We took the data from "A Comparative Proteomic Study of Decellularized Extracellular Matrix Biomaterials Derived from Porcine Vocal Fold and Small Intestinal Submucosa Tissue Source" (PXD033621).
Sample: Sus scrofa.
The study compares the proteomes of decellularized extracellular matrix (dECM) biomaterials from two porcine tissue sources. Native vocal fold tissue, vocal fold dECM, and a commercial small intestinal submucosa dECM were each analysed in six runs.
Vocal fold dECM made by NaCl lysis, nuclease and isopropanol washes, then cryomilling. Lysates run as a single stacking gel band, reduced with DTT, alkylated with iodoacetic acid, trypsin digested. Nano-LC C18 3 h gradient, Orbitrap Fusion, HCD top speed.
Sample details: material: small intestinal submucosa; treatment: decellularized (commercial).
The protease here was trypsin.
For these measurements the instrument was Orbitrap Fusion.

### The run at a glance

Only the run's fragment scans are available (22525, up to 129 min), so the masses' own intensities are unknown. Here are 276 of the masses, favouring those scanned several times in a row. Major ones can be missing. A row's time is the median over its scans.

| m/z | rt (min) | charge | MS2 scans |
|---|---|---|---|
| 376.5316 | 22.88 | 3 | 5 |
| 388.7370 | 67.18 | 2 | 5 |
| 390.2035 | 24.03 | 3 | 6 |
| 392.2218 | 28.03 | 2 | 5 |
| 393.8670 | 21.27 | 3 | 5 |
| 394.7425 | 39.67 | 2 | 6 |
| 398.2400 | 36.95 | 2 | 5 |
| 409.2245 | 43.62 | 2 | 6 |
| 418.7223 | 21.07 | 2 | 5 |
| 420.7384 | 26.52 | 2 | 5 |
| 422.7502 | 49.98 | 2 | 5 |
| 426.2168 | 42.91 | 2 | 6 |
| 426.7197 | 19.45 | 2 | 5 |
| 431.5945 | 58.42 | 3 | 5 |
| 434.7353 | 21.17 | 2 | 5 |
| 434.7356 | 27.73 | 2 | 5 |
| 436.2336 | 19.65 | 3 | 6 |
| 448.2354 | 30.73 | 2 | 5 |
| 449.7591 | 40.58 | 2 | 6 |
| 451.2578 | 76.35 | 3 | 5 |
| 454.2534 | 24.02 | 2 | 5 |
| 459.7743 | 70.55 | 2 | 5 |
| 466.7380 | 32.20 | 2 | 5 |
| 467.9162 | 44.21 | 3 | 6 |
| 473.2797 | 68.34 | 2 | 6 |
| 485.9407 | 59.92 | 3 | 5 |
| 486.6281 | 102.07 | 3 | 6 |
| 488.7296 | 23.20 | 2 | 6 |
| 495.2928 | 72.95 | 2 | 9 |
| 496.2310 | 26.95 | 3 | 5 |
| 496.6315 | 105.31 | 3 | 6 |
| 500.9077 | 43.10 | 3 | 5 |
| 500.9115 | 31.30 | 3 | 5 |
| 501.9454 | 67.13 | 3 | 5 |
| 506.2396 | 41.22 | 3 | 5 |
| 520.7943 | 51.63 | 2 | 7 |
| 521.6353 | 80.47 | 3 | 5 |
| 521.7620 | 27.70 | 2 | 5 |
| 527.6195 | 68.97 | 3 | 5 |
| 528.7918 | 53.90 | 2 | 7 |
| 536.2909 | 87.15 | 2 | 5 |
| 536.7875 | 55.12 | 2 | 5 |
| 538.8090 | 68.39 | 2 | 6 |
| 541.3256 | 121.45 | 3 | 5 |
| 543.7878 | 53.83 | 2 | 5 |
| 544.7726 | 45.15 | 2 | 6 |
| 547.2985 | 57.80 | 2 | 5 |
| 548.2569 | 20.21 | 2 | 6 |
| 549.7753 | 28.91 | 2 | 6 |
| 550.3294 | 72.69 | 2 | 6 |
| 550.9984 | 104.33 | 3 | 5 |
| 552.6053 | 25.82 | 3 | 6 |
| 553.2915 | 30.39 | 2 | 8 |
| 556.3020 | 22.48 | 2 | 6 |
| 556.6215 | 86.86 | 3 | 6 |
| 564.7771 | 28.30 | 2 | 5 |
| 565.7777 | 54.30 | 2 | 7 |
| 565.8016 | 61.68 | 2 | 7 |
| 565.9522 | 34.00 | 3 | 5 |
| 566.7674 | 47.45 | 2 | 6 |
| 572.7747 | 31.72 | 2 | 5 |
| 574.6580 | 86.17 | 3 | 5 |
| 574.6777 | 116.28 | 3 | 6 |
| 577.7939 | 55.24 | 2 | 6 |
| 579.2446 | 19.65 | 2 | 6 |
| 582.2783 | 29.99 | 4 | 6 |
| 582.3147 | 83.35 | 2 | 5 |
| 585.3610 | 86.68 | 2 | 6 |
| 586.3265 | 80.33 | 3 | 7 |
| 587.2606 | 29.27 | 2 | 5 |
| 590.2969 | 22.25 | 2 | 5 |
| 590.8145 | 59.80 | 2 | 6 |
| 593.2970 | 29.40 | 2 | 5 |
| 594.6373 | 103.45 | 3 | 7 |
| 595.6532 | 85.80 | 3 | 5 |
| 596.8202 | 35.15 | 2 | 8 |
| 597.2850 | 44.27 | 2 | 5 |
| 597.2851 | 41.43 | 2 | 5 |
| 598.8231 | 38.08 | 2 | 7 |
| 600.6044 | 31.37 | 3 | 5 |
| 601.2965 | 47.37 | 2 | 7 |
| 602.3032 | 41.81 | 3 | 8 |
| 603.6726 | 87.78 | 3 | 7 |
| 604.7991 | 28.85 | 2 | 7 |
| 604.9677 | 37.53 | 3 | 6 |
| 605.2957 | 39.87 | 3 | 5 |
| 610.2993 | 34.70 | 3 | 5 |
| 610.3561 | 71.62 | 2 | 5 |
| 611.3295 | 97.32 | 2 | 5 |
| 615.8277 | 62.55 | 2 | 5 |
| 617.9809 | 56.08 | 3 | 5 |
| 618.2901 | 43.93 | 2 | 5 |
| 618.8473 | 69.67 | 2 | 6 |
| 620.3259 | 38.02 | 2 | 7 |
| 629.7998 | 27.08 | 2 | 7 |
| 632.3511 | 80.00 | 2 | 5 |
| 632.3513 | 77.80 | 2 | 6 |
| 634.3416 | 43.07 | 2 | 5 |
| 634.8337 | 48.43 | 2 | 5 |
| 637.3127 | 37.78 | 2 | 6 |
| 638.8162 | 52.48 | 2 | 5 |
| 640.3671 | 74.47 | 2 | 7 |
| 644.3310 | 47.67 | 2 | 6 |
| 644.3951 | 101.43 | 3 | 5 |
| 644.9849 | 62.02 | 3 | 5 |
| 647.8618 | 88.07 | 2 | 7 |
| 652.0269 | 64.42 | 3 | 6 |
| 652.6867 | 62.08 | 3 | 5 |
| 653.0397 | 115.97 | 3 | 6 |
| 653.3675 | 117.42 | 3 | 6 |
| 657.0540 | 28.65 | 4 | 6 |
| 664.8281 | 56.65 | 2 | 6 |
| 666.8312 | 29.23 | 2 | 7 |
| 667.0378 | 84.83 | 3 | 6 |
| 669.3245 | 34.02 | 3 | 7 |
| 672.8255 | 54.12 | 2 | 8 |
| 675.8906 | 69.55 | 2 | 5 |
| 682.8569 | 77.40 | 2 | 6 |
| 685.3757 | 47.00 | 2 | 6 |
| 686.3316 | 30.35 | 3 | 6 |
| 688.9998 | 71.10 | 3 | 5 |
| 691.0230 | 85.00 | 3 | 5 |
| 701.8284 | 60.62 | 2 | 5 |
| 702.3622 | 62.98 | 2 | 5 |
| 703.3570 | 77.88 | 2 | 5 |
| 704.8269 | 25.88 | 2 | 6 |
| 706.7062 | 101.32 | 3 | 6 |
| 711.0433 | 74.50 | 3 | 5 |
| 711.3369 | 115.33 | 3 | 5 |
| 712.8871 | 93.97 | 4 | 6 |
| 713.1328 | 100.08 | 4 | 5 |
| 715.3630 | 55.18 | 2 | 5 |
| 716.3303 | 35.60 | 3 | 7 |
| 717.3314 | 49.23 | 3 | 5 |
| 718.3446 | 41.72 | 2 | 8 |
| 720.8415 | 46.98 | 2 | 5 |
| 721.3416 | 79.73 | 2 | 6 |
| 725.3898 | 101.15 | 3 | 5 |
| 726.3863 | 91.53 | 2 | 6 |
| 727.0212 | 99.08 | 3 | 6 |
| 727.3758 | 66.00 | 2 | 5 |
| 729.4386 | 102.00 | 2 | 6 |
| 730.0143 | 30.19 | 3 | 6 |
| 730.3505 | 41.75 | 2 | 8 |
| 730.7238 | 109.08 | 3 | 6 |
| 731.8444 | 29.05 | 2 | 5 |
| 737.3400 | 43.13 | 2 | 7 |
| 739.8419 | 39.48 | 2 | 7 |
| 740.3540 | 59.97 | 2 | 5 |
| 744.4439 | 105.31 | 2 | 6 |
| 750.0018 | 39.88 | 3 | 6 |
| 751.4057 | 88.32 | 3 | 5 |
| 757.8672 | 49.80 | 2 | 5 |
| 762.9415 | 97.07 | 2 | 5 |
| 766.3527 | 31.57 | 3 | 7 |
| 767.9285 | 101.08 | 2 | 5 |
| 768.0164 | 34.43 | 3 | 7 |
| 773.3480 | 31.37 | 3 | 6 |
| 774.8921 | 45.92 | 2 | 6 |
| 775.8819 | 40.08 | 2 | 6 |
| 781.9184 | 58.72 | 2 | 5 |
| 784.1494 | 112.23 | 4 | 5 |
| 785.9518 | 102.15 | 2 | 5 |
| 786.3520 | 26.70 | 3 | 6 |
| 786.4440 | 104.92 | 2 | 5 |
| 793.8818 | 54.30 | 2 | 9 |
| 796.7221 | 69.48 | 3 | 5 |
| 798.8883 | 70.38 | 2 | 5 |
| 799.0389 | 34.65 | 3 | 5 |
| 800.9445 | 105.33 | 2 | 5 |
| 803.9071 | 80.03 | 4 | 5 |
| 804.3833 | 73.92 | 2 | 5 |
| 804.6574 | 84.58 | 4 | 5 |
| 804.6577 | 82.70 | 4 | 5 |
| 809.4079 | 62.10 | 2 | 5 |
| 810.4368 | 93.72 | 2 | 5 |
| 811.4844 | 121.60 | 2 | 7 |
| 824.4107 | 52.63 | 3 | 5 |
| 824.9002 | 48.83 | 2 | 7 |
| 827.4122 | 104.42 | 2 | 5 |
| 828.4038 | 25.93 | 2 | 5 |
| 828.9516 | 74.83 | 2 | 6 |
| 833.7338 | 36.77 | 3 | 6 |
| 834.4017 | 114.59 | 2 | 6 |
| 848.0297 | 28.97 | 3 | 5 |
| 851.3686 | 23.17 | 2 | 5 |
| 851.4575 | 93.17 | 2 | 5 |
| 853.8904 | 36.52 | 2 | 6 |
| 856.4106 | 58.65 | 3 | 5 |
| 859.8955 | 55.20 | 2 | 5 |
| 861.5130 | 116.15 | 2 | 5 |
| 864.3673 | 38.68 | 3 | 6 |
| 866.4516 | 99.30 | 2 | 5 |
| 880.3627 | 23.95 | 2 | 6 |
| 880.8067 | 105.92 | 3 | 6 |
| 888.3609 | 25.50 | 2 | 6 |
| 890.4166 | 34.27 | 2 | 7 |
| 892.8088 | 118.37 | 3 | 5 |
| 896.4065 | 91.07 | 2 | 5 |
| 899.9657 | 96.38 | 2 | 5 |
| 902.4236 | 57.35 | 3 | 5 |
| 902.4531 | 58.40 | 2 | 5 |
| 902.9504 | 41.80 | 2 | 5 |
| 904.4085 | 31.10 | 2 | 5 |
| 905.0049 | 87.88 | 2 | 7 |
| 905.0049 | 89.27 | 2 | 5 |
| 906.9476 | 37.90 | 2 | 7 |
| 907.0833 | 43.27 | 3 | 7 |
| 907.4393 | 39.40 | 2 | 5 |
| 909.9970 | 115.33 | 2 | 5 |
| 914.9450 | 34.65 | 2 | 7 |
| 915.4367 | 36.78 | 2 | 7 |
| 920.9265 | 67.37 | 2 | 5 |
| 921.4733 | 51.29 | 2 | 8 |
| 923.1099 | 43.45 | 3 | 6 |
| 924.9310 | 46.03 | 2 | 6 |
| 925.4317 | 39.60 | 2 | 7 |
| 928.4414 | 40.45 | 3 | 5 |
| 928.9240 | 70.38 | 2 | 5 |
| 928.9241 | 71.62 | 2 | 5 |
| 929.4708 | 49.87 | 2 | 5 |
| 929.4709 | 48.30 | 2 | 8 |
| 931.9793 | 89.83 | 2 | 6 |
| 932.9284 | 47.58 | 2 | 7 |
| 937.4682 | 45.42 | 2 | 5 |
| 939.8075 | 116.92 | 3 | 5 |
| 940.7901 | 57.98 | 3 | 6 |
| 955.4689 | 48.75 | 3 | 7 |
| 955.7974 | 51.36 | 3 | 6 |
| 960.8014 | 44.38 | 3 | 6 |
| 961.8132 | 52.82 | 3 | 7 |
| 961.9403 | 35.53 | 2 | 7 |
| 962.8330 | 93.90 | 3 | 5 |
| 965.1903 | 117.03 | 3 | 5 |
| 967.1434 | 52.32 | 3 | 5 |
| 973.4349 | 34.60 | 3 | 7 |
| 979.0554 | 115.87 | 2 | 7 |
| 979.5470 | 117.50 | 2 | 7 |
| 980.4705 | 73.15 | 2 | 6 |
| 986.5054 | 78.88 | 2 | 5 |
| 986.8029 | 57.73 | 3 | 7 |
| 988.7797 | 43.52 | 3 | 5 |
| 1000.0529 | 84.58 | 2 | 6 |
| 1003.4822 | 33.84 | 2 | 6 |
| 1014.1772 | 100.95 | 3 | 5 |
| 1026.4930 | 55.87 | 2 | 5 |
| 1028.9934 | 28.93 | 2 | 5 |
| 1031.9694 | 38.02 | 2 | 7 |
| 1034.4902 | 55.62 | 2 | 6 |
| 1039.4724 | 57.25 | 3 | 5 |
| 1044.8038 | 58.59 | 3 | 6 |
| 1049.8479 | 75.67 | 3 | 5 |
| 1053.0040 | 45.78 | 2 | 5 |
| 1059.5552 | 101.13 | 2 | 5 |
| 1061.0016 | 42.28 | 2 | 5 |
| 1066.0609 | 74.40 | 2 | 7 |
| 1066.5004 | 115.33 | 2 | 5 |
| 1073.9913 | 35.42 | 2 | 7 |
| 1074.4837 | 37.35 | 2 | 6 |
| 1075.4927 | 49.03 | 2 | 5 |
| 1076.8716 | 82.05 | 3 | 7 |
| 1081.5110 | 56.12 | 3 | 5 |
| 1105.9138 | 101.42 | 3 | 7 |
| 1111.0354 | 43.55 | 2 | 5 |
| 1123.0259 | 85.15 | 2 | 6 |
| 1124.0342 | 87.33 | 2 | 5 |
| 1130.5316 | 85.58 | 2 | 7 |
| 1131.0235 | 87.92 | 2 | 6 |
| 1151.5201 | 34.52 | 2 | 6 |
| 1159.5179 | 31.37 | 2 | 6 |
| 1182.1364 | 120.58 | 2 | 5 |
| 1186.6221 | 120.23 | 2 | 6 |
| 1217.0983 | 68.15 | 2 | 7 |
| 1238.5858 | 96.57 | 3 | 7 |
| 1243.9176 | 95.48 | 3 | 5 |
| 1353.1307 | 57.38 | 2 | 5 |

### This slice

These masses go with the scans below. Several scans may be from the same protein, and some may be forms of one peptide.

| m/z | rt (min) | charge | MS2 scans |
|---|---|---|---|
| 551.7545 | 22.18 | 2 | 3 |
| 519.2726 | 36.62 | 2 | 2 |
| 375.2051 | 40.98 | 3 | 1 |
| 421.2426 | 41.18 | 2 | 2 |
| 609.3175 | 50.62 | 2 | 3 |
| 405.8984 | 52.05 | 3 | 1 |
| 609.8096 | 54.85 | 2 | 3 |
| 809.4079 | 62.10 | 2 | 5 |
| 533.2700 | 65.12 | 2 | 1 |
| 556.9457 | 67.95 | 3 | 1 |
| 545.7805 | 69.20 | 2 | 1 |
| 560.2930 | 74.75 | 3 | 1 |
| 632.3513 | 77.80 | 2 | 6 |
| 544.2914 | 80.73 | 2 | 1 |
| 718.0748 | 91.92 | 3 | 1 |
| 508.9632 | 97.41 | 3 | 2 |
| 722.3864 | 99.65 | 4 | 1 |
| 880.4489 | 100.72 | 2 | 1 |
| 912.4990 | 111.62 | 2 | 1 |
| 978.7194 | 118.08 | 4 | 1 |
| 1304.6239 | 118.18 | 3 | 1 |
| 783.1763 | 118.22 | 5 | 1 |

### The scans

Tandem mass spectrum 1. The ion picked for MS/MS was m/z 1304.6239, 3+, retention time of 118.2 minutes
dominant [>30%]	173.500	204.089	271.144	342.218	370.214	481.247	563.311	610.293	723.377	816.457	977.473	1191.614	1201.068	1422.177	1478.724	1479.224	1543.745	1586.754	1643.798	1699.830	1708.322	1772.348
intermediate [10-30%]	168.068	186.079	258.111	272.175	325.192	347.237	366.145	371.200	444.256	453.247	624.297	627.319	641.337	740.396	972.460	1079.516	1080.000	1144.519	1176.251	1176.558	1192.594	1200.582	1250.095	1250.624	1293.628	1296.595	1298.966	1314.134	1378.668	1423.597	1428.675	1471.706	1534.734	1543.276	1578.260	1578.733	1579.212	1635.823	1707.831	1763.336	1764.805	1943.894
Proposed peptides: {"VGNVQELSELSEQVLETLH[Oxidation]DAM[Oxidation]HETLC[Carboxymethyl]PGVTDISK": "20%", "VGNVQELSELSEQVLETLHDAM[Oxidation]H[Oxidation]ETLC[Carboxymethyl]PGVTDISK": "20%"}
From: Collagen alpha-3(VI) chain (COL6A3, A0A8D1N6W3), if the peptide is right
Labelled peaks for the leading candidate: {"347.237": "y3+", "563.311": "y5+", "816.457": "y8+", "977.473": "y9+", "1191.614": "y11+", "1943.894": "y17+", "1079.516": "y19++", "1200.582": "y21++", "1250.095": "y22++", "1314.134": "y23++", "1378.668": "y24++", "1422.177": "y25++", "1478.724": "y26++", "1586.754": "y28++", "1707.831": "y30++", "271.144": "b3+", "370.214": "b4+", "627.319": "b6+", "740.396": "b7+", "444.256": "y4-H2O+", "1534.734": "y27-NH3++", "1578.260": "y28-NH3++", "1763.336": "y31-NH3++", "481.247": "b5-NH3+", "610.293": "b6-NH3+", "723.377": "b7-NH3+", "342.218": "a4+", "1298.966": "precursor-NH3+++", "258.111": "internal QE", "371.200": "internal QEL", "1479.224": "y26++ 13C", "1708.322": "y30++ 13C"}

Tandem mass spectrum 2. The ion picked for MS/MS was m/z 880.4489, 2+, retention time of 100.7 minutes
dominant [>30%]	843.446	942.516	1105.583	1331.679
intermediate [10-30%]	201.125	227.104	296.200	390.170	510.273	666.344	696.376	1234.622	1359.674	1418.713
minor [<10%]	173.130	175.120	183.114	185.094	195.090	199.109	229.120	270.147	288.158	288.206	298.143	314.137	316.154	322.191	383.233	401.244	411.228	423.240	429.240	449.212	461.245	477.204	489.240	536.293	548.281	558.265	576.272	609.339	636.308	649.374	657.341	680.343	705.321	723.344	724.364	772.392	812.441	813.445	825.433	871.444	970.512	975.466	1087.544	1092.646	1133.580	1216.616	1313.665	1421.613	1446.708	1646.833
Proposed peptides: {"ISLS[Formyl]PEYVFSVSTFR": "90%"}
From: Collagen alpha-3(VI) chain (COL6A3, A0A8D1N6W3)
Labelled peaks: {"175.120": "y1+", "322.191": "y2+", "423.240": "y3+", "510.273": "y4+", "609.339": "y5+", "696.376": "y6+", "843.446": "y7+", "942.516": "y8+", "1105.583": "y9+", "1234.622": "y10+", "1331.679": "y11+", "666.344": "y11++", "1446.708": "y12+", "1646.833": "y14+", "201.125": "b2+", "429.240": "b4+", "825.433": "y7-H2O+", "1216.616": "y10-H2O+", "1313.665": "y11-H2O+", "657.341": "y11-H2O++", "183.114": "b2-H2O+", "296.200": "b3-H2O+", "411.228": "b4-H2O+", "173.130": "a2+", "401.244": "a4+", "199.109": "internal PE-CO", "227.104": "internal PE", "229.120": "internal LS[Formyl]", "270.147": "internal VST-H2O", "288.158": "internal VST", "298.143": "internal SLS[Formyl]-H2O", "316.154": "internal SLS[Formyl]", "390.170": "internal PEY", "489.240": "internal PEYV", "636.308": "internal PEYVF", "723.344": "internal PEYVFS"}

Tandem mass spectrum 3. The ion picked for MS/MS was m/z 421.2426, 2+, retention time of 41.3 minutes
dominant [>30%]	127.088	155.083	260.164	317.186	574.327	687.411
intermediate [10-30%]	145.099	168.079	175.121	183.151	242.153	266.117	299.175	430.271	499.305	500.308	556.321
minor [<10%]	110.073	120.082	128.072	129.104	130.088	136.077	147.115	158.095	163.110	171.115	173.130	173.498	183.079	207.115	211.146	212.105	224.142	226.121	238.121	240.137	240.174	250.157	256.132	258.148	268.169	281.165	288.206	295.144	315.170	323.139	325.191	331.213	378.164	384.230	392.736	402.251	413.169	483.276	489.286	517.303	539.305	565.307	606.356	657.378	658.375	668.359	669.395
Proposed peptides: {"GPIGSIGP[Oxidation]K": "75%"}
From: Collagen alpha-3(VI) chain (COL6A3, A0A8D1N6W3), if the peptide is right
Labelled peaks: {"147.115": "y1+", "260.164": "y2+", "317.186": "y3+", "430.271": "y4+", "517.303": "y5+", "574.327": "y6+", "687.411": "y7+", "392.736": "y8++", "155.083": "b2+", "268.169": "b3+", "325.191": "b4+", "129.104": "y1-H2O+", "130.088": "y1-NH3+", "242.153": "y2-H2O+", "299.175": "y3-H2O+", "556.321": "y6-H2O+", "669.395": "y7-H2O+", "250.157": "b3-H2O+", "127.088": "a2+", "240.174": "a3+", "171.115": "internal IG", "183.151": "internal PI-CO", "211.146": "internal PI", "240.137": "internal IGS-H2O", "258.148": "internal IGS", "315.170": "internal GSIG"}

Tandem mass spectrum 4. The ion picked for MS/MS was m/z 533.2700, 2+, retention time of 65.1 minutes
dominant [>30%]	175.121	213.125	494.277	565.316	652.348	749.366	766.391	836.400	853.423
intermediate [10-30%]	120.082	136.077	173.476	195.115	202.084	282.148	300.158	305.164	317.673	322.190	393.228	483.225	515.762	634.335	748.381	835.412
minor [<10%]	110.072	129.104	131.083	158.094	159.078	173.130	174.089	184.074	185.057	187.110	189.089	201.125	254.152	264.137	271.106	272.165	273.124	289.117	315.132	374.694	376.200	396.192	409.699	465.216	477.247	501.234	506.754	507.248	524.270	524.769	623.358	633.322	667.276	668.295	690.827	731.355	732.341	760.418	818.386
Proposed peptides: {"[Formyl]-IASNSATAFR": "90%"}
From: Collagen alpha-3(VI) chain (COL6A3, A0A8D1N6W3)
Labelled peaks: {"175.121": "y1+", "322.190": "y2+", "393.228": "y3+", "494.277": "y4+", "565.316": "y5+", "652.348": "y6+", "766.391": "y7+", "853.423": "y8+", "213.125": "b2+", "300.158": "b3+", "501.234": "b5+", "158.094": "y1-NH3+", "305.164": "y2-NH3+", "376.200": "y3-NH3+", "477.247": "y4-NH3+", "634.335": "y6-H2O+", "317.673": "y6-H2O++", "748.381": "y7-H2O+", "749.366": "y7-NH3+", "374.694": "y7-H2O++", "835.412": "y8-H2O+", "836.400": "y8-NH3+", "195.115": "b2-H2O+", "282.148": "b3-H2O+", "396.192": "b4-H2O+", "483.225": "b5-H2O+", "272.165": "a3+", "524.270": "precursor-H2O++", "131.083": "internal AS-CO", "159.078": "internal AS", "174.089": "internal SN-CO", "184.074": "internal SN-H2O", "202.084": "internal SN", "271.106": "internal SNS-H2O", "273.124": "internal ASN", "289.117": "internal SNS", "120.082": "F immonium", "524.769": "precursor-H2O++ 13C"}

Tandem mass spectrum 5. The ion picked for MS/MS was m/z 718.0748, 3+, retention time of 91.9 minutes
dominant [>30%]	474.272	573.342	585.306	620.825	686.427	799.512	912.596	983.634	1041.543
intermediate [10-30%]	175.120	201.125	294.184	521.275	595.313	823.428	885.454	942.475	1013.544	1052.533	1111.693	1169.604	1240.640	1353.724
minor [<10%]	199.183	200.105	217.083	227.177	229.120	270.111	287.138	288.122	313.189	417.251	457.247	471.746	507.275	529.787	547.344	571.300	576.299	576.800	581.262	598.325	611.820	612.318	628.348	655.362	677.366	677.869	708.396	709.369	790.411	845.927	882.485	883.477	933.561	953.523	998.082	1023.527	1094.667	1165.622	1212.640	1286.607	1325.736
Proposed peptides: {"ASEALRQEGVQALILVGLER": "99%"}
From: Collagen alpha-3(VI) chain (COL6A3, A0A8D1N6W3)
Labelled peaks: {"175.120": "y1+", "417.251": "y3+", "474.272": "y4+", "573.342": "y5+", "686.427": "y6+", "799.512": "y7+", "912.596": "y8+", "983.634": "y9+", "1111.693": "y10+", "288.122": "b3+", "628.348": "b6+", "885.454": "b8+", "942.475": "b9+", "471.746": "b9++", "1041.543": "b10+", "521.275": "b10++", "1169.604": "b11+", "585.306": "b11++", "1240.640": "b12+", "620.825": "b12++", "1353.724": "b13+", "677.366": "b13++", "287.138": "y2-NH3+", "457.247": "y4-NH3+", "1094.667": "y10-NH3+", "547.344": "y10-H2O++", "270.111": "b3-H2O+", "1023.527": "b10-H2O+", "576.299": "b11-H2O++", "611.820": "b12-H2O++", "1013.544": "a10+", "1212.640": "a12+", "1325.736": "a13+", "199.183": "internal LI-CO", "200.105": "internal QA", "217.083": "internal SE", "227.177": "internal LI", "313.189": "internal QAL", "576.800": "b11-H2O++ 13C", "612.318": "b12-H2O++ 13C", "677.869": "b13++ 13C"}

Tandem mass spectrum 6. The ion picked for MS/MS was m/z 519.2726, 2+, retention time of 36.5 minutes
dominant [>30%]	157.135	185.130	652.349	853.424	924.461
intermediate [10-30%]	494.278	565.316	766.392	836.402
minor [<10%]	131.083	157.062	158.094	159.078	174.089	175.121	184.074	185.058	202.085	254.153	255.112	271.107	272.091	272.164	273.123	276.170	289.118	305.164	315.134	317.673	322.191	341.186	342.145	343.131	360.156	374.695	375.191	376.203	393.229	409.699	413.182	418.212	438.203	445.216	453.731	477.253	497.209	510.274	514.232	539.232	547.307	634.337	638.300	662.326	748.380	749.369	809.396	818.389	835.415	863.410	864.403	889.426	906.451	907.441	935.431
Compared with scan 4, this peptide measures about 27.99 Da lighter. Shared peaks include scan 4's y1+, y2+, y3+, y4+, y5+, y6+, y7+ and y8+. Moved by the same mass: that scan's b2+ to 185.130, b3+ to 272.164.
Proposed peptides: {"IASNSATAFR": "99%"}
From: Collagen alpha-3(VI) chain (COL6A3, A0A8D1N6W3)
Labelled peaks: {"175.121": "y1+", "322.191": "y2+", "393.229": "y3+", "494.278": "y4+", "565.316": "y5+", "652.349": "y6+", "766.392": "y7+", "853.424": "y8+", "924.461": "y9+", "185.130": "b2+", "272.164": "b3+", "158.094": "y1-NH3+", "305.164": "y2-NH3+", "376.203": "y3-NH3+", "477.253": "y4-NH3+", "547.307": "y5-H2O+", "634.337": "y6-H2O+", "317.673": "y6-H2O++", "748.380": "y7-H2O+", "749.369": "y7-NH3+", "374.695": "y7-H2O++", "835.415": "y8-H2O+", "836.402": "y8-NH3+", "418.212": "y8-H2O++", "906.451": "y9-H2O+", "907.441": "y9-NH3+", "453.731": "y9-H2O++", "254.153": "b3-H2O+", "157.135": "a2+", "510.274": "precursor-H2O++", "131.083": "internal AS-CO", "159.078": "internal AS", "174.089": "internal SN-CO", "184.074": "internal SN-H2O", "202.085": "internal SN", "255.112": "internal ASN-H2O", "271.107": "internal SNS-H2O", "273.123": "internal ASN", "289.118": "internal SNS", "360.156": "internal ASNS"}

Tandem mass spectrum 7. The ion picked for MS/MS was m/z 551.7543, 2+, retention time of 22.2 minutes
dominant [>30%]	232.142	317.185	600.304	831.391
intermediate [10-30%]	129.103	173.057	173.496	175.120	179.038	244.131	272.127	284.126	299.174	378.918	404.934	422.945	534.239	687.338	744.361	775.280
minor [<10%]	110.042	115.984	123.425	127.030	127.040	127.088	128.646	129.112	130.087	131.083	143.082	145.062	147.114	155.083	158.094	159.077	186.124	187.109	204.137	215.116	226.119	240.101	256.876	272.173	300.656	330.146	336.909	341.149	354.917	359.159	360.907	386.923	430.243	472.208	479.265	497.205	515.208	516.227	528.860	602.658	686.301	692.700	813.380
Proposed peptides: {"DGVSGSPGEP[Oxidation]GK": "75%"}
From: Collagen alpha-3(VI) chain (COL6A3, A0A8D1N6W3), if the peptide is right
Labelled peaks: {"147.114": "y1+", "204.137": "y2+", "317.185": "y3+", "600.304": "y6+", "300.656": "y6++", "687.338": "y7+", "744.361": "y8+", "831.391": "y9+", "173.057": "b2+", "272.127": "b3+", "359.159": "b4+", "129.103": "y1-H2O+", "130.087": "y1-NH3+", "186.124": "y2-H2O+", "187.109": "y2-NH3+", "299.174": "y3-H2O+", "813.380": "y9-H2O+", "341.149": "b4-H2O+", "145.062": "a2+", "244.131": "a3+", "127.088": "internal PG-CO", "155.083": "internal PG", "284.126": "internal PGE"}

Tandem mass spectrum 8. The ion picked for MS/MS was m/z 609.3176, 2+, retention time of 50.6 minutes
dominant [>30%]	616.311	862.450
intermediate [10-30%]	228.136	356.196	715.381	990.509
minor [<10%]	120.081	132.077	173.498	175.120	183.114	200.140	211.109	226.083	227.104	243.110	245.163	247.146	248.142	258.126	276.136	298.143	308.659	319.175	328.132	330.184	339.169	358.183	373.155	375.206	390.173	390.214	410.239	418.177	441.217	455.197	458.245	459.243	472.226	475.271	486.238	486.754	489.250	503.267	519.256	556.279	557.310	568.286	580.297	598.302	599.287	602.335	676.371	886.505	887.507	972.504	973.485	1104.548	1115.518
Proposed peptides: {"LNQFVPEAGSR": "99%"}
From: Collagen alpha-3(VI) chain (COL6A3, A0A8D1N6W3)
Labelled peaks: {"175.120": "y1+", "319.175": "y3+", "390.214": "y4+", "519.256": "y5+", "616.311": "y6+", "308.659": "y6++", "715.381": "y7+", "862.450": "y8+", "990.509": "y9+", "1104.548": "y10+", "228.136": "b2+", "356.196": "b3+", "503.267": "b4+", "602.335": "b5+", "598.302": "y6-H2O+", "599.287": "y6-NH3+", "972.504": "y9-H2O+", "973.485": "y9-NH3+", "486.754": "y9-H2O++", "211.109": "b2-NH3+", "339.169": "b3-NH3+", "486.238": "b4-NH3+", "200.140": "a2+", "475.271": "a4+", "227.104": "internal PE", "243.110": "internal NQ", "247.146": "internal FV", "248.142": "internal QF-CO", "276.136": "internal QF", "298.143": "internal PEA", "375.206": "internal QFV", "489.250": "internal NQFV", "120.081": "F immonium"}

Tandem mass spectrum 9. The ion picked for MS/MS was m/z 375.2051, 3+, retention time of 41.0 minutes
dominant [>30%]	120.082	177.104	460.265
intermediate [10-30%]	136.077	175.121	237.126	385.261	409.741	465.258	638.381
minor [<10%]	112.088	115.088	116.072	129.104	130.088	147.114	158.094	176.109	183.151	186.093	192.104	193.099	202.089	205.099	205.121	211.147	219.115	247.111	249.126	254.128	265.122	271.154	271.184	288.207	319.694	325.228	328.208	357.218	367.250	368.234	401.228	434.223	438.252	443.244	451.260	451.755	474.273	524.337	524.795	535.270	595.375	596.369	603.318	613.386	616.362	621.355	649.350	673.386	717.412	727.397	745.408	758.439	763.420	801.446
Proposed peptides: {"GFTYNRPLR": "99%"}
From: Collagen alpha-3(VI) chain (COL6A3, A0A8D1N6W3)
Labelled peaks: {"175.121": "y1+", "288.207": "y2+", "385.261": "y3+", "271.184": "y4++", "328.208": "y5++", "409.741": "y6++", "460.265": "y7++", "205.099": "b2+", "158.094": "y1-NH3+", "367.250": "y3-H2O+", "368.234": "y3-NH3+", "524.337": "y4-NH3+", "638.381": "y5-NH3+", "319.694": "y5-NH3++", "801.446": "y6-NH3+", "401.228": "y6-NH3++", "451.260": "y7-H2O++", "451.755": "y7-NH3++", "524.795": "y8-H2O++", "177.104": "a2+", "183.151": "internal PL-CO", "211.147": "internal PL", "237.126": "internal TY-CO", "247.111": "internal TY-H2O", "249.126": "internal FT", "265.122": "internal TY", "271.154": "internal NR", "434.223": "internal YNR", "535.270": "internal TYNR", "112.088": "R-NH3 immonium", "120.082": "F immonium", "136.077": "Y immonium"}

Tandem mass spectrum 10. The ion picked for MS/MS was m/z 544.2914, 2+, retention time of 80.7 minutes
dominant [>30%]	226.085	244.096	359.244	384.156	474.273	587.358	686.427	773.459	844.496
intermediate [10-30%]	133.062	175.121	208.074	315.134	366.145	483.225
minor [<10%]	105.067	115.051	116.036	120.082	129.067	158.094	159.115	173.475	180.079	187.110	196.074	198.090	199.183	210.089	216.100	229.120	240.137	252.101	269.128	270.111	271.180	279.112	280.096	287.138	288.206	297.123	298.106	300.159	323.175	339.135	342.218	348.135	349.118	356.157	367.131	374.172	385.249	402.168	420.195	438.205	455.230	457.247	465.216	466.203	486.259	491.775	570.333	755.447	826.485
Proposed peptides: {"[Formyl]-SQASVLDAIR": "80%", "S[Formyl]QASVLDAIR": "10%"}
From: Collagen alpha-3(VI) chain (COL6A3, A0A8D1N6W3)
Labelled peaks for the leading candidate: {"175.121": "y1+", "288.206": "y2+", "359.244": "y3+", "474.273": "y4+", "587.358": "y5+", "686.427": "y6+", "773.459": "y7+", "844.496": "y8+", "116.036": "b1+", "244.096": "b2+", "315.134": "b3+", "402.168": "b4+", "158.094": "y1-NH3+", "271.180": "y2-NH3+", "342.218": "y3-NH3+", "457.247": "y4-NH3+", "570.333": "y5-NH3+", "755.447": "y7-H2O+", "826.485": "y8-H2O+", "226.085": "b2-H2O+", "297.123": "b3-H2O+", "298.106": "b3-NH3+", "384.156": "b4-H2O+", "483.225": "b5-H2O+", "216.100": "a2+", "287.138": "a3+", "374.172": "a4+", "159.115": "internal SV-CO", "187.110": "internal SV", "229.120": "internal LD", "300.159": "internal LDA"}

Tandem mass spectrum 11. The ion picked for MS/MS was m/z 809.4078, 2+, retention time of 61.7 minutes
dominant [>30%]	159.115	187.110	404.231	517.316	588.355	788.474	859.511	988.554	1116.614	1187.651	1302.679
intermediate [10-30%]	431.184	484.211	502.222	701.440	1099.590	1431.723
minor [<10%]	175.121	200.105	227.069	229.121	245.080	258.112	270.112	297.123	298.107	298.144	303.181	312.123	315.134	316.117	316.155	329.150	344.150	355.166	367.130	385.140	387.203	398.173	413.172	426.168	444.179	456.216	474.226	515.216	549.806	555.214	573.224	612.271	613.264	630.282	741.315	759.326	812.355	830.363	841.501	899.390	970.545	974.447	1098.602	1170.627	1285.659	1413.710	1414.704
Proposed peptides: {"SVEDAQEASLALTQR": "99%"}
From: Collagen alpha-3(VI) chain (COL6A3, A0A8D1N6W3)
Labelled peaks: {"175.121": "y1+", "303.181": "y2+", "404.231": "y3+", "517.316": "y4+", "588.355": "y5+", "701.440": "y6+", "788.474": "y7+", "859.511": "y8+", "988.554": "y9+", "1116.614": "y10+", "1187.651": "y11+", "1302.679": "y12+", "1431.723": "y13+", "187.110": "b2+", "316.155": "b3+", "431.184": "b4+", "502.222": "b5+", "630.282": "b6+", "759.326": "b7+", "830.363": "b8+", "387.203": "y3-NH3+", "841.501": "y8-H2O+", "970.545": "y9-H2O+", "1098.602": "y10-H2O+", "1099.590": "y10-NH3+", "549.806": "y10-H2O++", "1170.627": "y11-NH3+", "1285.659": "y12-NH3+", "1413.710": "y13-H2O+", "1414.704": "y13-NH3+", "298.144": "b3-H2O+", "413.172": "b4-H2O+", "484.211": "b5-H2O+", "612.271": "b6-H2O+", "741.315": "b7-H2O+", "812.355": "b8-H2O+", "899.390": "b9-H2O+", "159.115": "a2+", "474.226": "a5+", "200.105": "internal AQ", "227.069": "internal ED-H2O", "229.121": "internal VE", "245.080": "internal ED", "258.112": "internal QE", "298.107": "internal EDA-H2O", "315.134": "internal DAQ", "316.117": "internal EDA", "329.150": "internal AQE", "344.150": "internal VED", "444.179": "internal EDAQ"}

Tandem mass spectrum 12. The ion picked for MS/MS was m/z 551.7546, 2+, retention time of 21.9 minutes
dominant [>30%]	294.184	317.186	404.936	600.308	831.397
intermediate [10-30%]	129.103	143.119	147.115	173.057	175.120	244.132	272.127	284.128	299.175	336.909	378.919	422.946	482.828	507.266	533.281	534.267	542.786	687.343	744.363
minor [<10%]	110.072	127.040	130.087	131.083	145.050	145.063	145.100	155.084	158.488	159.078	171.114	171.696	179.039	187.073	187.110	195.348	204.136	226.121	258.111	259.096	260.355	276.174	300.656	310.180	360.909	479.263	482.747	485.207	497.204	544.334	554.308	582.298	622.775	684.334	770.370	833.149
Proposed peptides: {"DGVSGSPGEP[Oxidation]GK": "75%"}
From: Collagen alpha-3(VI) chain (COL6A3, A0A8D1N6W3), if the peptide is right
Labelled peaks: {"147.115": "y1+", "204.136": "y2+", "317.186": "y3+", "600.308": "y6+", "300.656": "y6++", "687.343": "y7+", "744.363": "y8+", "831.397": "y9+", "173.057": "b2+", "272.127": "b3+", "129.103": "y1-H2O+", "130.087": "y1-NH3+", "187.110": "y2-NH3+", "299.175": "y3-H2O+", "582.298": "y6-H2O+", "485.207": "b6-H2O+", "145.063": "a2+", "244.132": "a3+", "155.084": "internal PG", "159.078": "internal GE-CO", "187.073": "internal GE", "284.128": "internal PGE"}

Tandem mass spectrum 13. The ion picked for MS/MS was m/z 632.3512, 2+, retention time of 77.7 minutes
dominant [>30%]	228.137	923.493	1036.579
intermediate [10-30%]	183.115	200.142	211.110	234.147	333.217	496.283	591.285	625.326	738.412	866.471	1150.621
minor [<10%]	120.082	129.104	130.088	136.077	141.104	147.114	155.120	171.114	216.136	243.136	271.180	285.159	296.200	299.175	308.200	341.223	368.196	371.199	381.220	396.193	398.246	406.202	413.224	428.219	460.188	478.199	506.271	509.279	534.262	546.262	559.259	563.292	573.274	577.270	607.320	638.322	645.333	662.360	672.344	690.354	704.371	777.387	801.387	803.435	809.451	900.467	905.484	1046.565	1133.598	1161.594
Proposed peptides: {"INIGGALEYVSK": "99%"}
From: Collagen alpha-3(VI) chain (COL6A3, A0A8D1N6W3)
Labelled peaks: {"147.114": "y1+", "234.147": "y2+", "333.217": "y3+", "496.283": "y4+", "625.326": "y5+", "738.412": "y6+", "809.451": "y7+", "866.471": "y8+", "923.493": "y9+", "1036.579": "y10+", "1150.621": "y11+", "228.137": "b2+", "341.223": "b3+", "398.246": "b4+", "129.104": "y1-H2O+", "130.088": "y1-NH3+", "216.136": "y2-H2O+", "607.320": "y5-H2O+", "905.484": "y9-H2O+", "1133.598": "y11-NH3+", "211.110": "b2-NH3+", "381.220": "b4-NH3+", "509.279": "b6-NH3+", "200.142": "a2+", "171.114": "internal IG", "243.136": "internal LE", "285.159": "internal NIG", "299.175": "internal IGGA", "371.199": "internal GALE", "406.202": "internal LEY", "136.077": "Y immonium"}

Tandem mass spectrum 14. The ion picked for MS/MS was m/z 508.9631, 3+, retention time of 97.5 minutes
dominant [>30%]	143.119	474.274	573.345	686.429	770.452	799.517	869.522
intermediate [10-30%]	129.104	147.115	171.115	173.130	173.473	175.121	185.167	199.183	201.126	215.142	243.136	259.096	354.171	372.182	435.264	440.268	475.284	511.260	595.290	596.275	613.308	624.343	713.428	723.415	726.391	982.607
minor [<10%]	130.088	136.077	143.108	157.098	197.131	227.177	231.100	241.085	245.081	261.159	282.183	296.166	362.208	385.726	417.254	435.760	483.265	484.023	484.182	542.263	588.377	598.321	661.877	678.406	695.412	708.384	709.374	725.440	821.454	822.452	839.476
Relative to scan 5, the neutral mass is about 627.34 Da lighter. Recurring here: scan 5's y1+, y3+, y4+, y5+, y6+ and y7+. Shifted by that mass: scan 5's b11+ to 542.263 (b5+ here), b12+ to 613.308 (b6+ here), b13+ to 726.391 (b7+ here).
Proposed peptides: {"QEGVQALILVGLER": "99%"}
From: Collagen alpha-3(VI) chain (COL6A3, A0A8D1N6W3)
Labelled peaks: {"175.121": "y1+", "417.254": "y3+", "474.274": "y4+", "573.345": "y5+", "686.429": "y6+", "799.517": "y7+", "542.263": "b5+", "613.308": "b6+", "726.391": "b7+", "839.476": "b8+", "241.085": "b2-NH3+", "595.290": "b6-H2O+", "596.275": "b6-NH3+", "708.384": "b7-H2O+", "822.452": "b8-NH3+"}

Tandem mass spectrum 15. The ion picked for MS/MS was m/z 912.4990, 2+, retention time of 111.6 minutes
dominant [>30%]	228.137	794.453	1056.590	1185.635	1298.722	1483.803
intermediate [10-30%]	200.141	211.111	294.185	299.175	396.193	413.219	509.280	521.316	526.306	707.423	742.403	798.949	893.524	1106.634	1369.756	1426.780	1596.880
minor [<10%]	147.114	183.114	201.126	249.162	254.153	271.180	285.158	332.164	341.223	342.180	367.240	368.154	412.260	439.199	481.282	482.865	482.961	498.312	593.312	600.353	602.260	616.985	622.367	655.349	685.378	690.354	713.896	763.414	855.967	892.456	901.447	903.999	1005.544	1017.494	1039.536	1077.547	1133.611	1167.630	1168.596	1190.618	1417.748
Compared with scan 13, this peptide measures about 560.30 Da heavier. Shared peaks include that scan's b2+, b3+ and y1+. Shifted by that mass: that scan's y2+ to 794.453 (y6+ here), y3+ to 893.524 (y7+ here), y4+ to 1056.590 (y8+ here), y5+ to 1185.635 (y9+ here), y6+ to 1298.722 (y10+ here).
Proposed peptides: {"INIGGALEYVSK[Carboxymethyl]NIFK": "75%"}
From: Collagen alpha-3(VI) chain (COL6A3, A0A8D1N6W3), if the peptide is right
Labelled peaks: {"147.114": "y1+", "294.185": "y2+", "521.316": "y4+", "707.423": "y5+", "794.453": "y6+", "893.524": "y7+", "1056.590": "y8+", "1185.635": "y9+", "593.312": "y9++", "1298.722": "y10+", "1369.756": "y11+", "685.378": "y11++", "1426.780": "y12+", "713.896": "y12++", "1483.803": "y13+", "742.403": "y13++", "1596.880": "y14+", "798.949": "y14++", "855.967": "y15++", "228.137": "b2+", "341.223": "b3+", "526.306": "b6+", "1417.748": "b13+", "1167.630": "y9-H2O+", "1168.596": "y9-NH3+", "211.111": "b2-NH3+", "509.280": "b6-NH3+", "622.367": "b7-NH3+", "200.141": "a2+", "498.312": "a6+", "903.999": "precursor-NH3++", "285.158": "internal NIG", "299.175": "internal IGGA", "342.180": "internal NIGG"}

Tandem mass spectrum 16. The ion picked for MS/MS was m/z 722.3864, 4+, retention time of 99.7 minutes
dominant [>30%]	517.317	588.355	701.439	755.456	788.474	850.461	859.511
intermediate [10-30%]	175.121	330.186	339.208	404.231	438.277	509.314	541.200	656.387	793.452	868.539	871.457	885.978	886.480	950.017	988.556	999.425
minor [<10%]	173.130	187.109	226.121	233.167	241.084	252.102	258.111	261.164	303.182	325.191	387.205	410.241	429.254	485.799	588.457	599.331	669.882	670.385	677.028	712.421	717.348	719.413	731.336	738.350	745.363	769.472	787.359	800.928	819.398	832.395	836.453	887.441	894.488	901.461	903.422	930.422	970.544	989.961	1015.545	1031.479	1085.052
Compared with scan 11, this peptide measures about 1268.72 Da heavier. The peaks in common include that scan's y2+, y3+, y4+, y5+, y6+, y7+, y8+ and y9+.
Proposed peptides: {"VPQIAFVITGGK[Carboxymethyl]SVEDAQEASLALTQR": "65%"}
From: Collagen alpha-3(VI) chain (COL6A3, A0A8D1N6W3), if the peptide is right
Labelled peaks: {"175.121": "y1+", "303.182": "y2+", "404.231": "y3+", "517.317": "y4+", "588.355": "y5+", "701.439": "y6+", "788.474": "y7+", "859.511": "y8+", "988.556": "y9+", "325.191": "b3+", "438.277": "b4+", "509.314": "b5+", "656.387": "b6+", "755.456": "b7+", "868.539": "b8+", "850.461": "b16++", "885.978": "b17++", "950.017": "b18++", "387.205": "y3-NH3+", "970.544": "y9-H2O+", "669.882": "b13-H2O++", "719.413": "b14-H2O++", "1085.052": "b21-NH3++", "187.109": "internal SV", "226.121": "internal PQ", "258.111": "internal QE", "339.208": "internal PQI", "670.385": "b13-H2O++ 13C", "886.480": "b17++ 13C"}

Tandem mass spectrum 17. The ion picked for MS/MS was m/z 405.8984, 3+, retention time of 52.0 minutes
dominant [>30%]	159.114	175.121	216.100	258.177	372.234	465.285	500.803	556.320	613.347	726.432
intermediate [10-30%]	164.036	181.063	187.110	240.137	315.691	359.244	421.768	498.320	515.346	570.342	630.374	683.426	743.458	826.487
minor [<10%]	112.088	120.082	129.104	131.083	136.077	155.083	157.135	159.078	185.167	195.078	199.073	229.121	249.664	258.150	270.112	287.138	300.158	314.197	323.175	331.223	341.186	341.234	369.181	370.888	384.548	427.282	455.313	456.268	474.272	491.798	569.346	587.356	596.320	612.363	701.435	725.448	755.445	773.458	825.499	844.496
Proposed peptides: {"SQASVLDAIRR": "99%"}
From: Collagen alpha-3(VI) chain (COL6A3, A0A8D1N6W3)
Labelled peaks: {"175.121": "y1+", "331.223": "y2+", "515.346": "y4+", "258.177": "y4++", "630.374": "y5+", "315.691": "y5++", "743.458": "y6+", "372.234": "y6++", "421.768": "y7++", "465.285": "y8++", "500.803": "y9++", "216.100": "b2+", "287.138": "b3+", "314.197": "y2-NH3+", "427.282": "y3-NH3+", "498.320": "y4-NH3+", "249.664": "y4-NH3++", "612.363": "y5-H2O+", "613.347": "y5-NH3+", "725.448": "y6-H2O+", "726.432": "y6-NH3+", "825.499": "y7-NH3+", "491.798": "y9-H2O++", "556.320": "y10-NH3++", "199.073": "b2-NH3+", "270.112": "b3-NH3+", "131.083": "internal AS-CO", "159.078": "internal AS", "159.114": "internal SV-CO", "187.110": "internal SV", "229.121": "internal LD", "240.137": "internal ASV-H2O", "258.150": "internal ASV", "300.158": "internal LDA", "341.234": "internal AIR", "112.088": "R-NH3 immonium"}

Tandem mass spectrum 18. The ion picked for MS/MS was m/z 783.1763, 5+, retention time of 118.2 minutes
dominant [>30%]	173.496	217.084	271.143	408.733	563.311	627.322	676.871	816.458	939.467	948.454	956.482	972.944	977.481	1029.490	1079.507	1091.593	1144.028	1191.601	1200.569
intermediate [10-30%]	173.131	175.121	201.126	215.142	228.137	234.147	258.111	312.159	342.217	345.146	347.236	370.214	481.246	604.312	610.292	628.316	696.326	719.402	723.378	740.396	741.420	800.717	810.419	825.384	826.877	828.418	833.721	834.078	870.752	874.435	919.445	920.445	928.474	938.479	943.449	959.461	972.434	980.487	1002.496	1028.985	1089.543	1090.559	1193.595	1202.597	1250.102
Proposed peptides: {"VGNVQELSELSEQVLETLHDAM[Dioxidation]HETLC[Carboxymethyl]PGVTDISK": "85%"}
From: Collagen alpha-3(VI) chain (COL6A3, A0A8D1N6W3)
Labelled peaks: {"234.147": "y2+", "347.236": "y3+", "563.311": "y5+", "719.402": "y7+", "816.458": "y8+", "408.733": "y8++", "977.481": "y9+", "1090.559": "y10+", "1191.601": "y11+", "972.434": "y17++", "1028.985": "y18++", "1079.507": "y19++", "1144.028": "y20++", "1200.569": "y21++", "800.717": "y21+++", "1250.102": "y22++", "919.445": "y24+++", "948.454": "y25+++", "271.143": "b3+", "370.214": "b4+", "627.322": "b6+", "740.396": "b7+", "956.482": "b9+", "959.461": "y9-H2O+", "481.246": "b5-NH3+", "610.292": "b6-NH3+", "723.378": "b7-NH3+", "810.419": "b8-NH3+", "938.479": "b9-H2O+", "939.467": "b9-NH3+", "342.217": "a4+", "173.131": "internal LS-CO", "201.126": "internal LS", "215.142": "internal TL", "217.084": "internal SE", "228.137": "internal VQ", "258.111": "internal QE", "345.146": "internal SEQ", "972.944": "y17++ 13C", "1029.490": "y18++ 13C"}

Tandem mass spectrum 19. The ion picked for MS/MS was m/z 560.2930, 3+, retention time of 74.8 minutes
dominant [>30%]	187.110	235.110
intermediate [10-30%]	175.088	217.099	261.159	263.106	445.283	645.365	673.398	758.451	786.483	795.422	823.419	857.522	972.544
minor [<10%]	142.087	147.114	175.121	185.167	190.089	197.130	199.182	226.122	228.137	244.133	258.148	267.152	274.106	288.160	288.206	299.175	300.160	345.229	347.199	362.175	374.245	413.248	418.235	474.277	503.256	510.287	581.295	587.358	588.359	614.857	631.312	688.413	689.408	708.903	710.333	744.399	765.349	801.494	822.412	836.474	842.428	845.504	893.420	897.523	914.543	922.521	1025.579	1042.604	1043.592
Proposed peptides: {"DFSTK[Carboxymethyl]QQIIDAINK": "75%"}
From: Collagen alpha-3(VI) chain (COL6A3, A0A8D1N6W3), if the peptide is right
Labelled peaks: {"147.114": "y1+", "261.159": "y2+", "374.245": "y3+", "445.283": "y4+", "673.398": "y6+", "786.483": "y7+", "914.543": "y8+", "1042.604": "y9+", "614.857": "y10++", "708.903": "y12++", "263.106": "b2+", "765.349": "b6+", "893.420": "b7+", "244.133": "y2-NH3+", "897.523": "y8-NH3+", "1025.579": "y9-NH3+", "235.110": "a2+", "228.137": "internal IN", "288.160": "internal TK[Carboxymethyl]", "299.175": "internal AIN", "300.160": "internal IDA", "413.248": "internal IIDA", "503.256": "internal STK[Carboxymethyl]Q"}

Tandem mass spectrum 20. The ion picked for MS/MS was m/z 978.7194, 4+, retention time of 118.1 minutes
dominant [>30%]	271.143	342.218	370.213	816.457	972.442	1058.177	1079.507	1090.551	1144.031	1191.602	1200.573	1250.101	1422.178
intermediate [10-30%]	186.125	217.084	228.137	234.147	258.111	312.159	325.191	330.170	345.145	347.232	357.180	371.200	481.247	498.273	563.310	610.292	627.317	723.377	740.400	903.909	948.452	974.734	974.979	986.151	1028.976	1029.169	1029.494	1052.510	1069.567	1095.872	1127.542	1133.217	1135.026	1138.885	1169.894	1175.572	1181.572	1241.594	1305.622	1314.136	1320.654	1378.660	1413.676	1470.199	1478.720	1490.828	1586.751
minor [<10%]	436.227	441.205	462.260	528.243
The same neutral mass as scan 18, in a different charge state and at about the same time. Recurring here: that scan's y11+, y17++, y18++, y19++, y20++, y21++, y22++ and y25+++.
Proposed peptides: {"VGNVQELSELSEQVLETLHDAM[Dioxidation]HETLC[Carboxymethyl]PGVTDISK": "85%"}
From: Collagen alpha-3(VI) chain (COL6A3, A0A8D1N6W3)
Labelled peaks: {"234.147": "y2+", "347.232": "y3+", "462.260": "y4+", "563.310": "y5+", "816.457": "y8+", "1090.551": "y10+", "1191.602": "y11+", "1320.654": "y12+", "903.909": "y16++", "972.442": "y17++", "1028.976": "y18++", "1079.507": "y19++", "1144.031": "y20++", "1200.573": "y21++", "1250.101": "y22++", "1314.136": "y23++", "1378.660": "y24++", "1422.178": "y25++", "948.452": "y25+++", "1478.720": "y26++", "986.151": "y26+++", "1029.169": "y27+++", "1586.751": "y28++", "1058.177": "y28+++", "1095.872": "y29+++", "1138.885": "y30+++", "1181.572": "y31+++", "271.143": "b3+", "370.213": "b4+", "498.273": "b5+", "627.317": "b6+", "740.400": "b7+", "1069.567": "b10+", "1135.026": "y20-H2O++", "1241.594": "y22-NH3++", "1305.622": "y23-NH3++", "1470.199": "y26-NH3++", "481.247": "b5-NH3+", "610.292": "b6-NH3+", "723.377": "b7-NH3+", "342.218": "a4+", "217.084": "internal SE", "228.137": "internal VQ", "258.111": "internal QE", "312.159": "internal ELS-H2O", "330.170": "internal ELS", "345.145": "internal SEQ", "357.180": "internal VQE"}

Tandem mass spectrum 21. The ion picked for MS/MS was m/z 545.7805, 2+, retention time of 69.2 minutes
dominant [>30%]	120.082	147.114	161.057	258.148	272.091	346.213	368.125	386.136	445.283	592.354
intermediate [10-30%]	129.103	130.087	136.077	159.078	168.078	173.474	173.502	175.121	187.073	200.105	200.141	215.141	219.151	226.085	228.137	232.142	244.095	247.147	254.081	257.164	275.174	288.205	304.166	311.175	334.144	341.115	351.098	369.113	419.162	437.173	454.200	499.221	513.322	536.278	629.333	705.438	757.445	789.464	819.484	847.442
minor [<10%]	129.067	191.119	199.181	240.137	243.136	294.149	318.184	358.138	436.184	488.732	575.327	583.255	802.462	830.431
Proposed peptides: {"[Formyl]-DQNIFVAQK": "85%"}
From: Collagen alpha-3(VI) chain (COL6A3, A0A8D1N6W3)
Labelled peaks: {"147.114": "y1+", "275.174": "y2+", "346.213": "y3+", "445.283": "y4+", "592.354": "y5+", "705.438": "y6+", "819.484": "y7+", "272.091": "b2+", "386.136": "b3+", "499.221": "b4+", "129.103": "y1-H2O+", "130.087": "y1-NH3+", "257.164": "y2-H2O+", "258.148": "y2-NH3+", "575.327": "y5-NH3+", "802.462": "y7-NH3+", "254.081": "b2-H2O+", "368.125": "b3-H2O+", "369.113": "b3-NH3+", "244.095": "a2+", "358.138": "a3+", "200.105": "internal AQ", "200.141": "internal NI-CO", "219.151": "internal FV-CO", "228.137": "internal NI", "247.147": "internal FV", "318.184": "internal FVA", "120.082": "F immonium"}

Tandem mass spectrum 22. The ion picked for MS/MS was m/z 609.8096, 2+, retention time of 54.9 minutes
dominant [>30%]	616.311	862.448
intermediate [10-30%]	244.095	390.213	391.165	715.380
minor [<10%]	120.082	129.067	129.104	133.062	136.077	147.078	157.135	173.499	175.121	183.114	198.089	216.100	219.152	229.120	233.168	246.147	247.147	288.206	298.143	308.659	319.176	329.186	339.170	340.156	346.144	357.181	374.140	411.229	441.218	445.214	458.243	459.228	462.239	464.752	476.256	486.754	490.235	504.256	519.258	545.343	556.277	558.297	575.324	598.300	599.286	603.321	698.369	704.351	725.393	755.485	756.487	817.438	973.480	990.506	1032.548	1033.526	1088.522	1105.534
Against scan 8, this peptide measures about 0.98 Da heavier. The peaks in common include scan 8's y3+, y4+, y5+, y6+, y6++, y7+, y8+ and y9+. Moved by the same mass: that scan's b2+ to 229.120, b3+ to 357.181, b4+ to 504.256, b5+ to 603.321, y10+ to 1105.534.
Proposed peptides: {"LN[Deamidated]QFVPEAGSR": "99%"}
From: Collagen alpha-3(VI) chain (COL6A3, A0A8D1N6W3)
Labelled peaks: {"175.121": "y1+", "319.176": "y3+", "390.213": "y4+", "519.258": "y5+", "616.311": "y6+", "308.659": "y6++", "715.380": "y7+", "862.448": "y8+", "990.506": "y9+", "1105.534": "y10+", "229.120": "b2+", "357.181": "b3+", "504.256": "b4+", "603.321": "b5+", "598.300": "y6-H2O+", "599.286": "y6-NH3+", "973.480": "y9-NH3+", "486.754": "y9-H2O++", "339.170": "b3-H2O+", "340.156": "b3-NH3+", "329.186": "a3+", "476.256": "a4+", "575.324": "a5+", "129.067": "internal AG", "198.089": "internal AGS-H2O", "216.100": "internal AGS", "219.152": "internal FV-CO", "244.095": "internal N[Deamidated]Q", "247.147": "internal FV", "298.143": "internal PEA", "391.165": "internal N[Deamidated]QF", "490.235": "internal N[Deamidated]QFV", "120.082": "F immonium"}

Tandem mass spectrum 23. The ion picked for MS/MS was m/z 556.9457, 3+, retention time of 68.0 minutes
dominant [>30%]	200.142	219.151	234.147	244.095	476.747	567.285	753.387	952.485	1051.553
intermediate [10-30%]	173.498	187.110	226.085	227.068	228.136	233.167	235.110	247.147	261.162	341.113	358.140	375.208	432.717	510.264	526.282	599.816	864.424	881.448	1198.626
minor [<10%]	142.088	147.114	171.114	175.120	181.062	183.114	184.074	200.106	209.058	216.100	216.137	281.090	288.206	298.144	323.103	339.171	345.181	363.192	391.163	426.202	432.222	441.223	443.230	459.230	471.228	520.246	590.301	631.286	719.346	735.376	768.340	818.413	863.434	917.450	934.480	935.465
Proposed peptides: {"DQNIFVAQK[Carboxymethyl]GFESK": "75%"}
From: Collagen alpha-3(VI) chain (COL6A3, A0A8D1N6W3), if the peptide is right
Labelled peaks: {"147.114": "y1+", "234.147": "y2+", "363.192": "y3+", "510.264": "y4+", "567.285": "y5+", "753.387": "y6+", "881.448": "y7+", "441.223": "y7++", "952.485": "y8+", "476.747": "y8++", "1051.553": "y9+", "526.282": "y9++", "1198.626": "y10+", "599.816": "y10++", "244.095": "b2+", "358.140": "b3+", "471.228": "b4+", "216.137": "y2-H2O+", "345.181": "y3-H2O+", "735.376": "y6-H2O+", "863.434": "y7-H2O+", "864.424": "y7-NH3+", "432.222": "y7-H2O++", "432.717": "y7-NH3++", "934.480": "y8-H2O+", "935.465": "y8-NH3+", "226.085": "b2-H2O+", "227.068": "b2-NH3+", "341.113": "b3-NH3+", "216.100": "a2+", "443.230": "a4+", "171.114": "internal VA", "200.106": "internal AQ", "200.142": "internal NI-CO", "219.151": "internal FV-CO", "228.136": "internal NI", "233.167": "internal IF-CO", "247.147": "internal FV", "261.162": "internal IF", "375.208": "internal NIF", "520.246": "internal K[Carboxymethyl]GFE"}

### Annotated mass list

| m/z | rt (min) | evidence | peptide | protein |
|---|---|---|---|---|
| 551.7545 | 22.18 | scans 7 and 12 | DGVSGSPGEP[Oxidation]GK (uncertain) | COL6A3, if the peptide is right |
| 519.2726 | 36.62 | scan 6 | IASNSATAFR | COL6A3 |
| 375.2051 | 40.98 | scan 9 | GFTYNRPLR | COL6A3 |
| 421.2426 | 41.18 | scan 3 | GPIGSIGP[Oxidation]K (uncertain) | COL6A3, if the peptide is right |
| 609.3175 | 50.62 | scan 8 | LNQFVPEAGSR | COL6A3 |
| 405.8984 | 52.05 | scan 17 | SQASVLDAIRR | COL6A3 |
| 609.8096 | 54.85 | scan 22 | LN[Deamidated]QFVPEAGSR | COL6A3 |
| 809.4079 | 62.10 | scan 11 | SVEDAQEASLALTQR | COL6A3 |
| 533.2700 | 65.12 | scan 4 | [Formyl]-IASNSATAFR | COL6A3 |
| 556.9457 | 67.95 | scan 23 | DQNIFVAQK[Carboxymethyl]GFESK (uncertain) | COL6A3, if the peptide is right |
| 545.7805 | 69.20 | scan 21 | [Formyl]-DQNIFVAQK | COL6A3 |
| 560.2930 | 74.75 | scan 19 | DFSTK[Carboxymethyl]QQIIDAINK (uncertain) | COL6A3, if the peptide is right |
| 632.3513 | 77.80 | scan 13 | INIGGALEYVSK | COL6A3 |
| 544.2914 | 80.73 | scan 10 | [Formyl]-SQASVLDAIR (site uncertain) | COL6A3 |
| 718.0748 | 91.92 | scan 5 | ASEALRQEGVQALILVGLER | COL6A3 |
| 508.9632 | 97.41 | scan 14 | QEGVQALILVGLER | COL6A3 |
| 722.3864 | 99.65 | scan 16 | VPQIAFVITGGK[Carboxymethyl]SVEDAQEASLALTQR (uncertain) | COL6A3, if the peptide is right |
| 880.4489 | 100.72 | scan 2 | ISLS[Formyl]PEYVFSVSTFR | COL6A3 |
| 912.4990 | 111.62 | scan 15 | INIGGALEYVSK[Carboxymethyl]NIFK (uncertain) | COL6A3, if the peptide is right |
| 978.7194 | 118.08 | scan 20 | VGNVQELSELSEQVLETLHDAM[Dioxidation]HETLC[Carboxymethyl]PGVTDISK | COL6A3 |
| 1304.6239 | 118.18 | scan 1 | VGNVQELSELSEQVLETLH[Oxidation]DAM[Oxidation]HETLC[Carboxymethyl]PGVTDISK (only a guess) | COL6A3, if the peptide is right |
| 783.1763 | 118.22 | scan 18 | VGNVQELSELSEQVLETLHDAM[Dioxidation]HETLC[Carboxymethyl]PGVTDISK | COL6A3 |

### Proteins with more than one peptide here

- Scans 2, 4, 5, 6, 8, 9, 10, 11, 13, 14, 17, 18, 20, 21 and 22: 12 peptides of Collagen alpha-3(VI) chain (COL6A3, A0A8D1N6W3). These scans cover residues 1103-1114, 1174-1188, 1288-1298, 1521-1531, 1548-1562, 1582-1626, 1641-1649, 1758-1777 and 1792-1800 of its 2917 residues. Scans 1, 3, 7, 12, 15, 16, 19 and 23 may belong here too.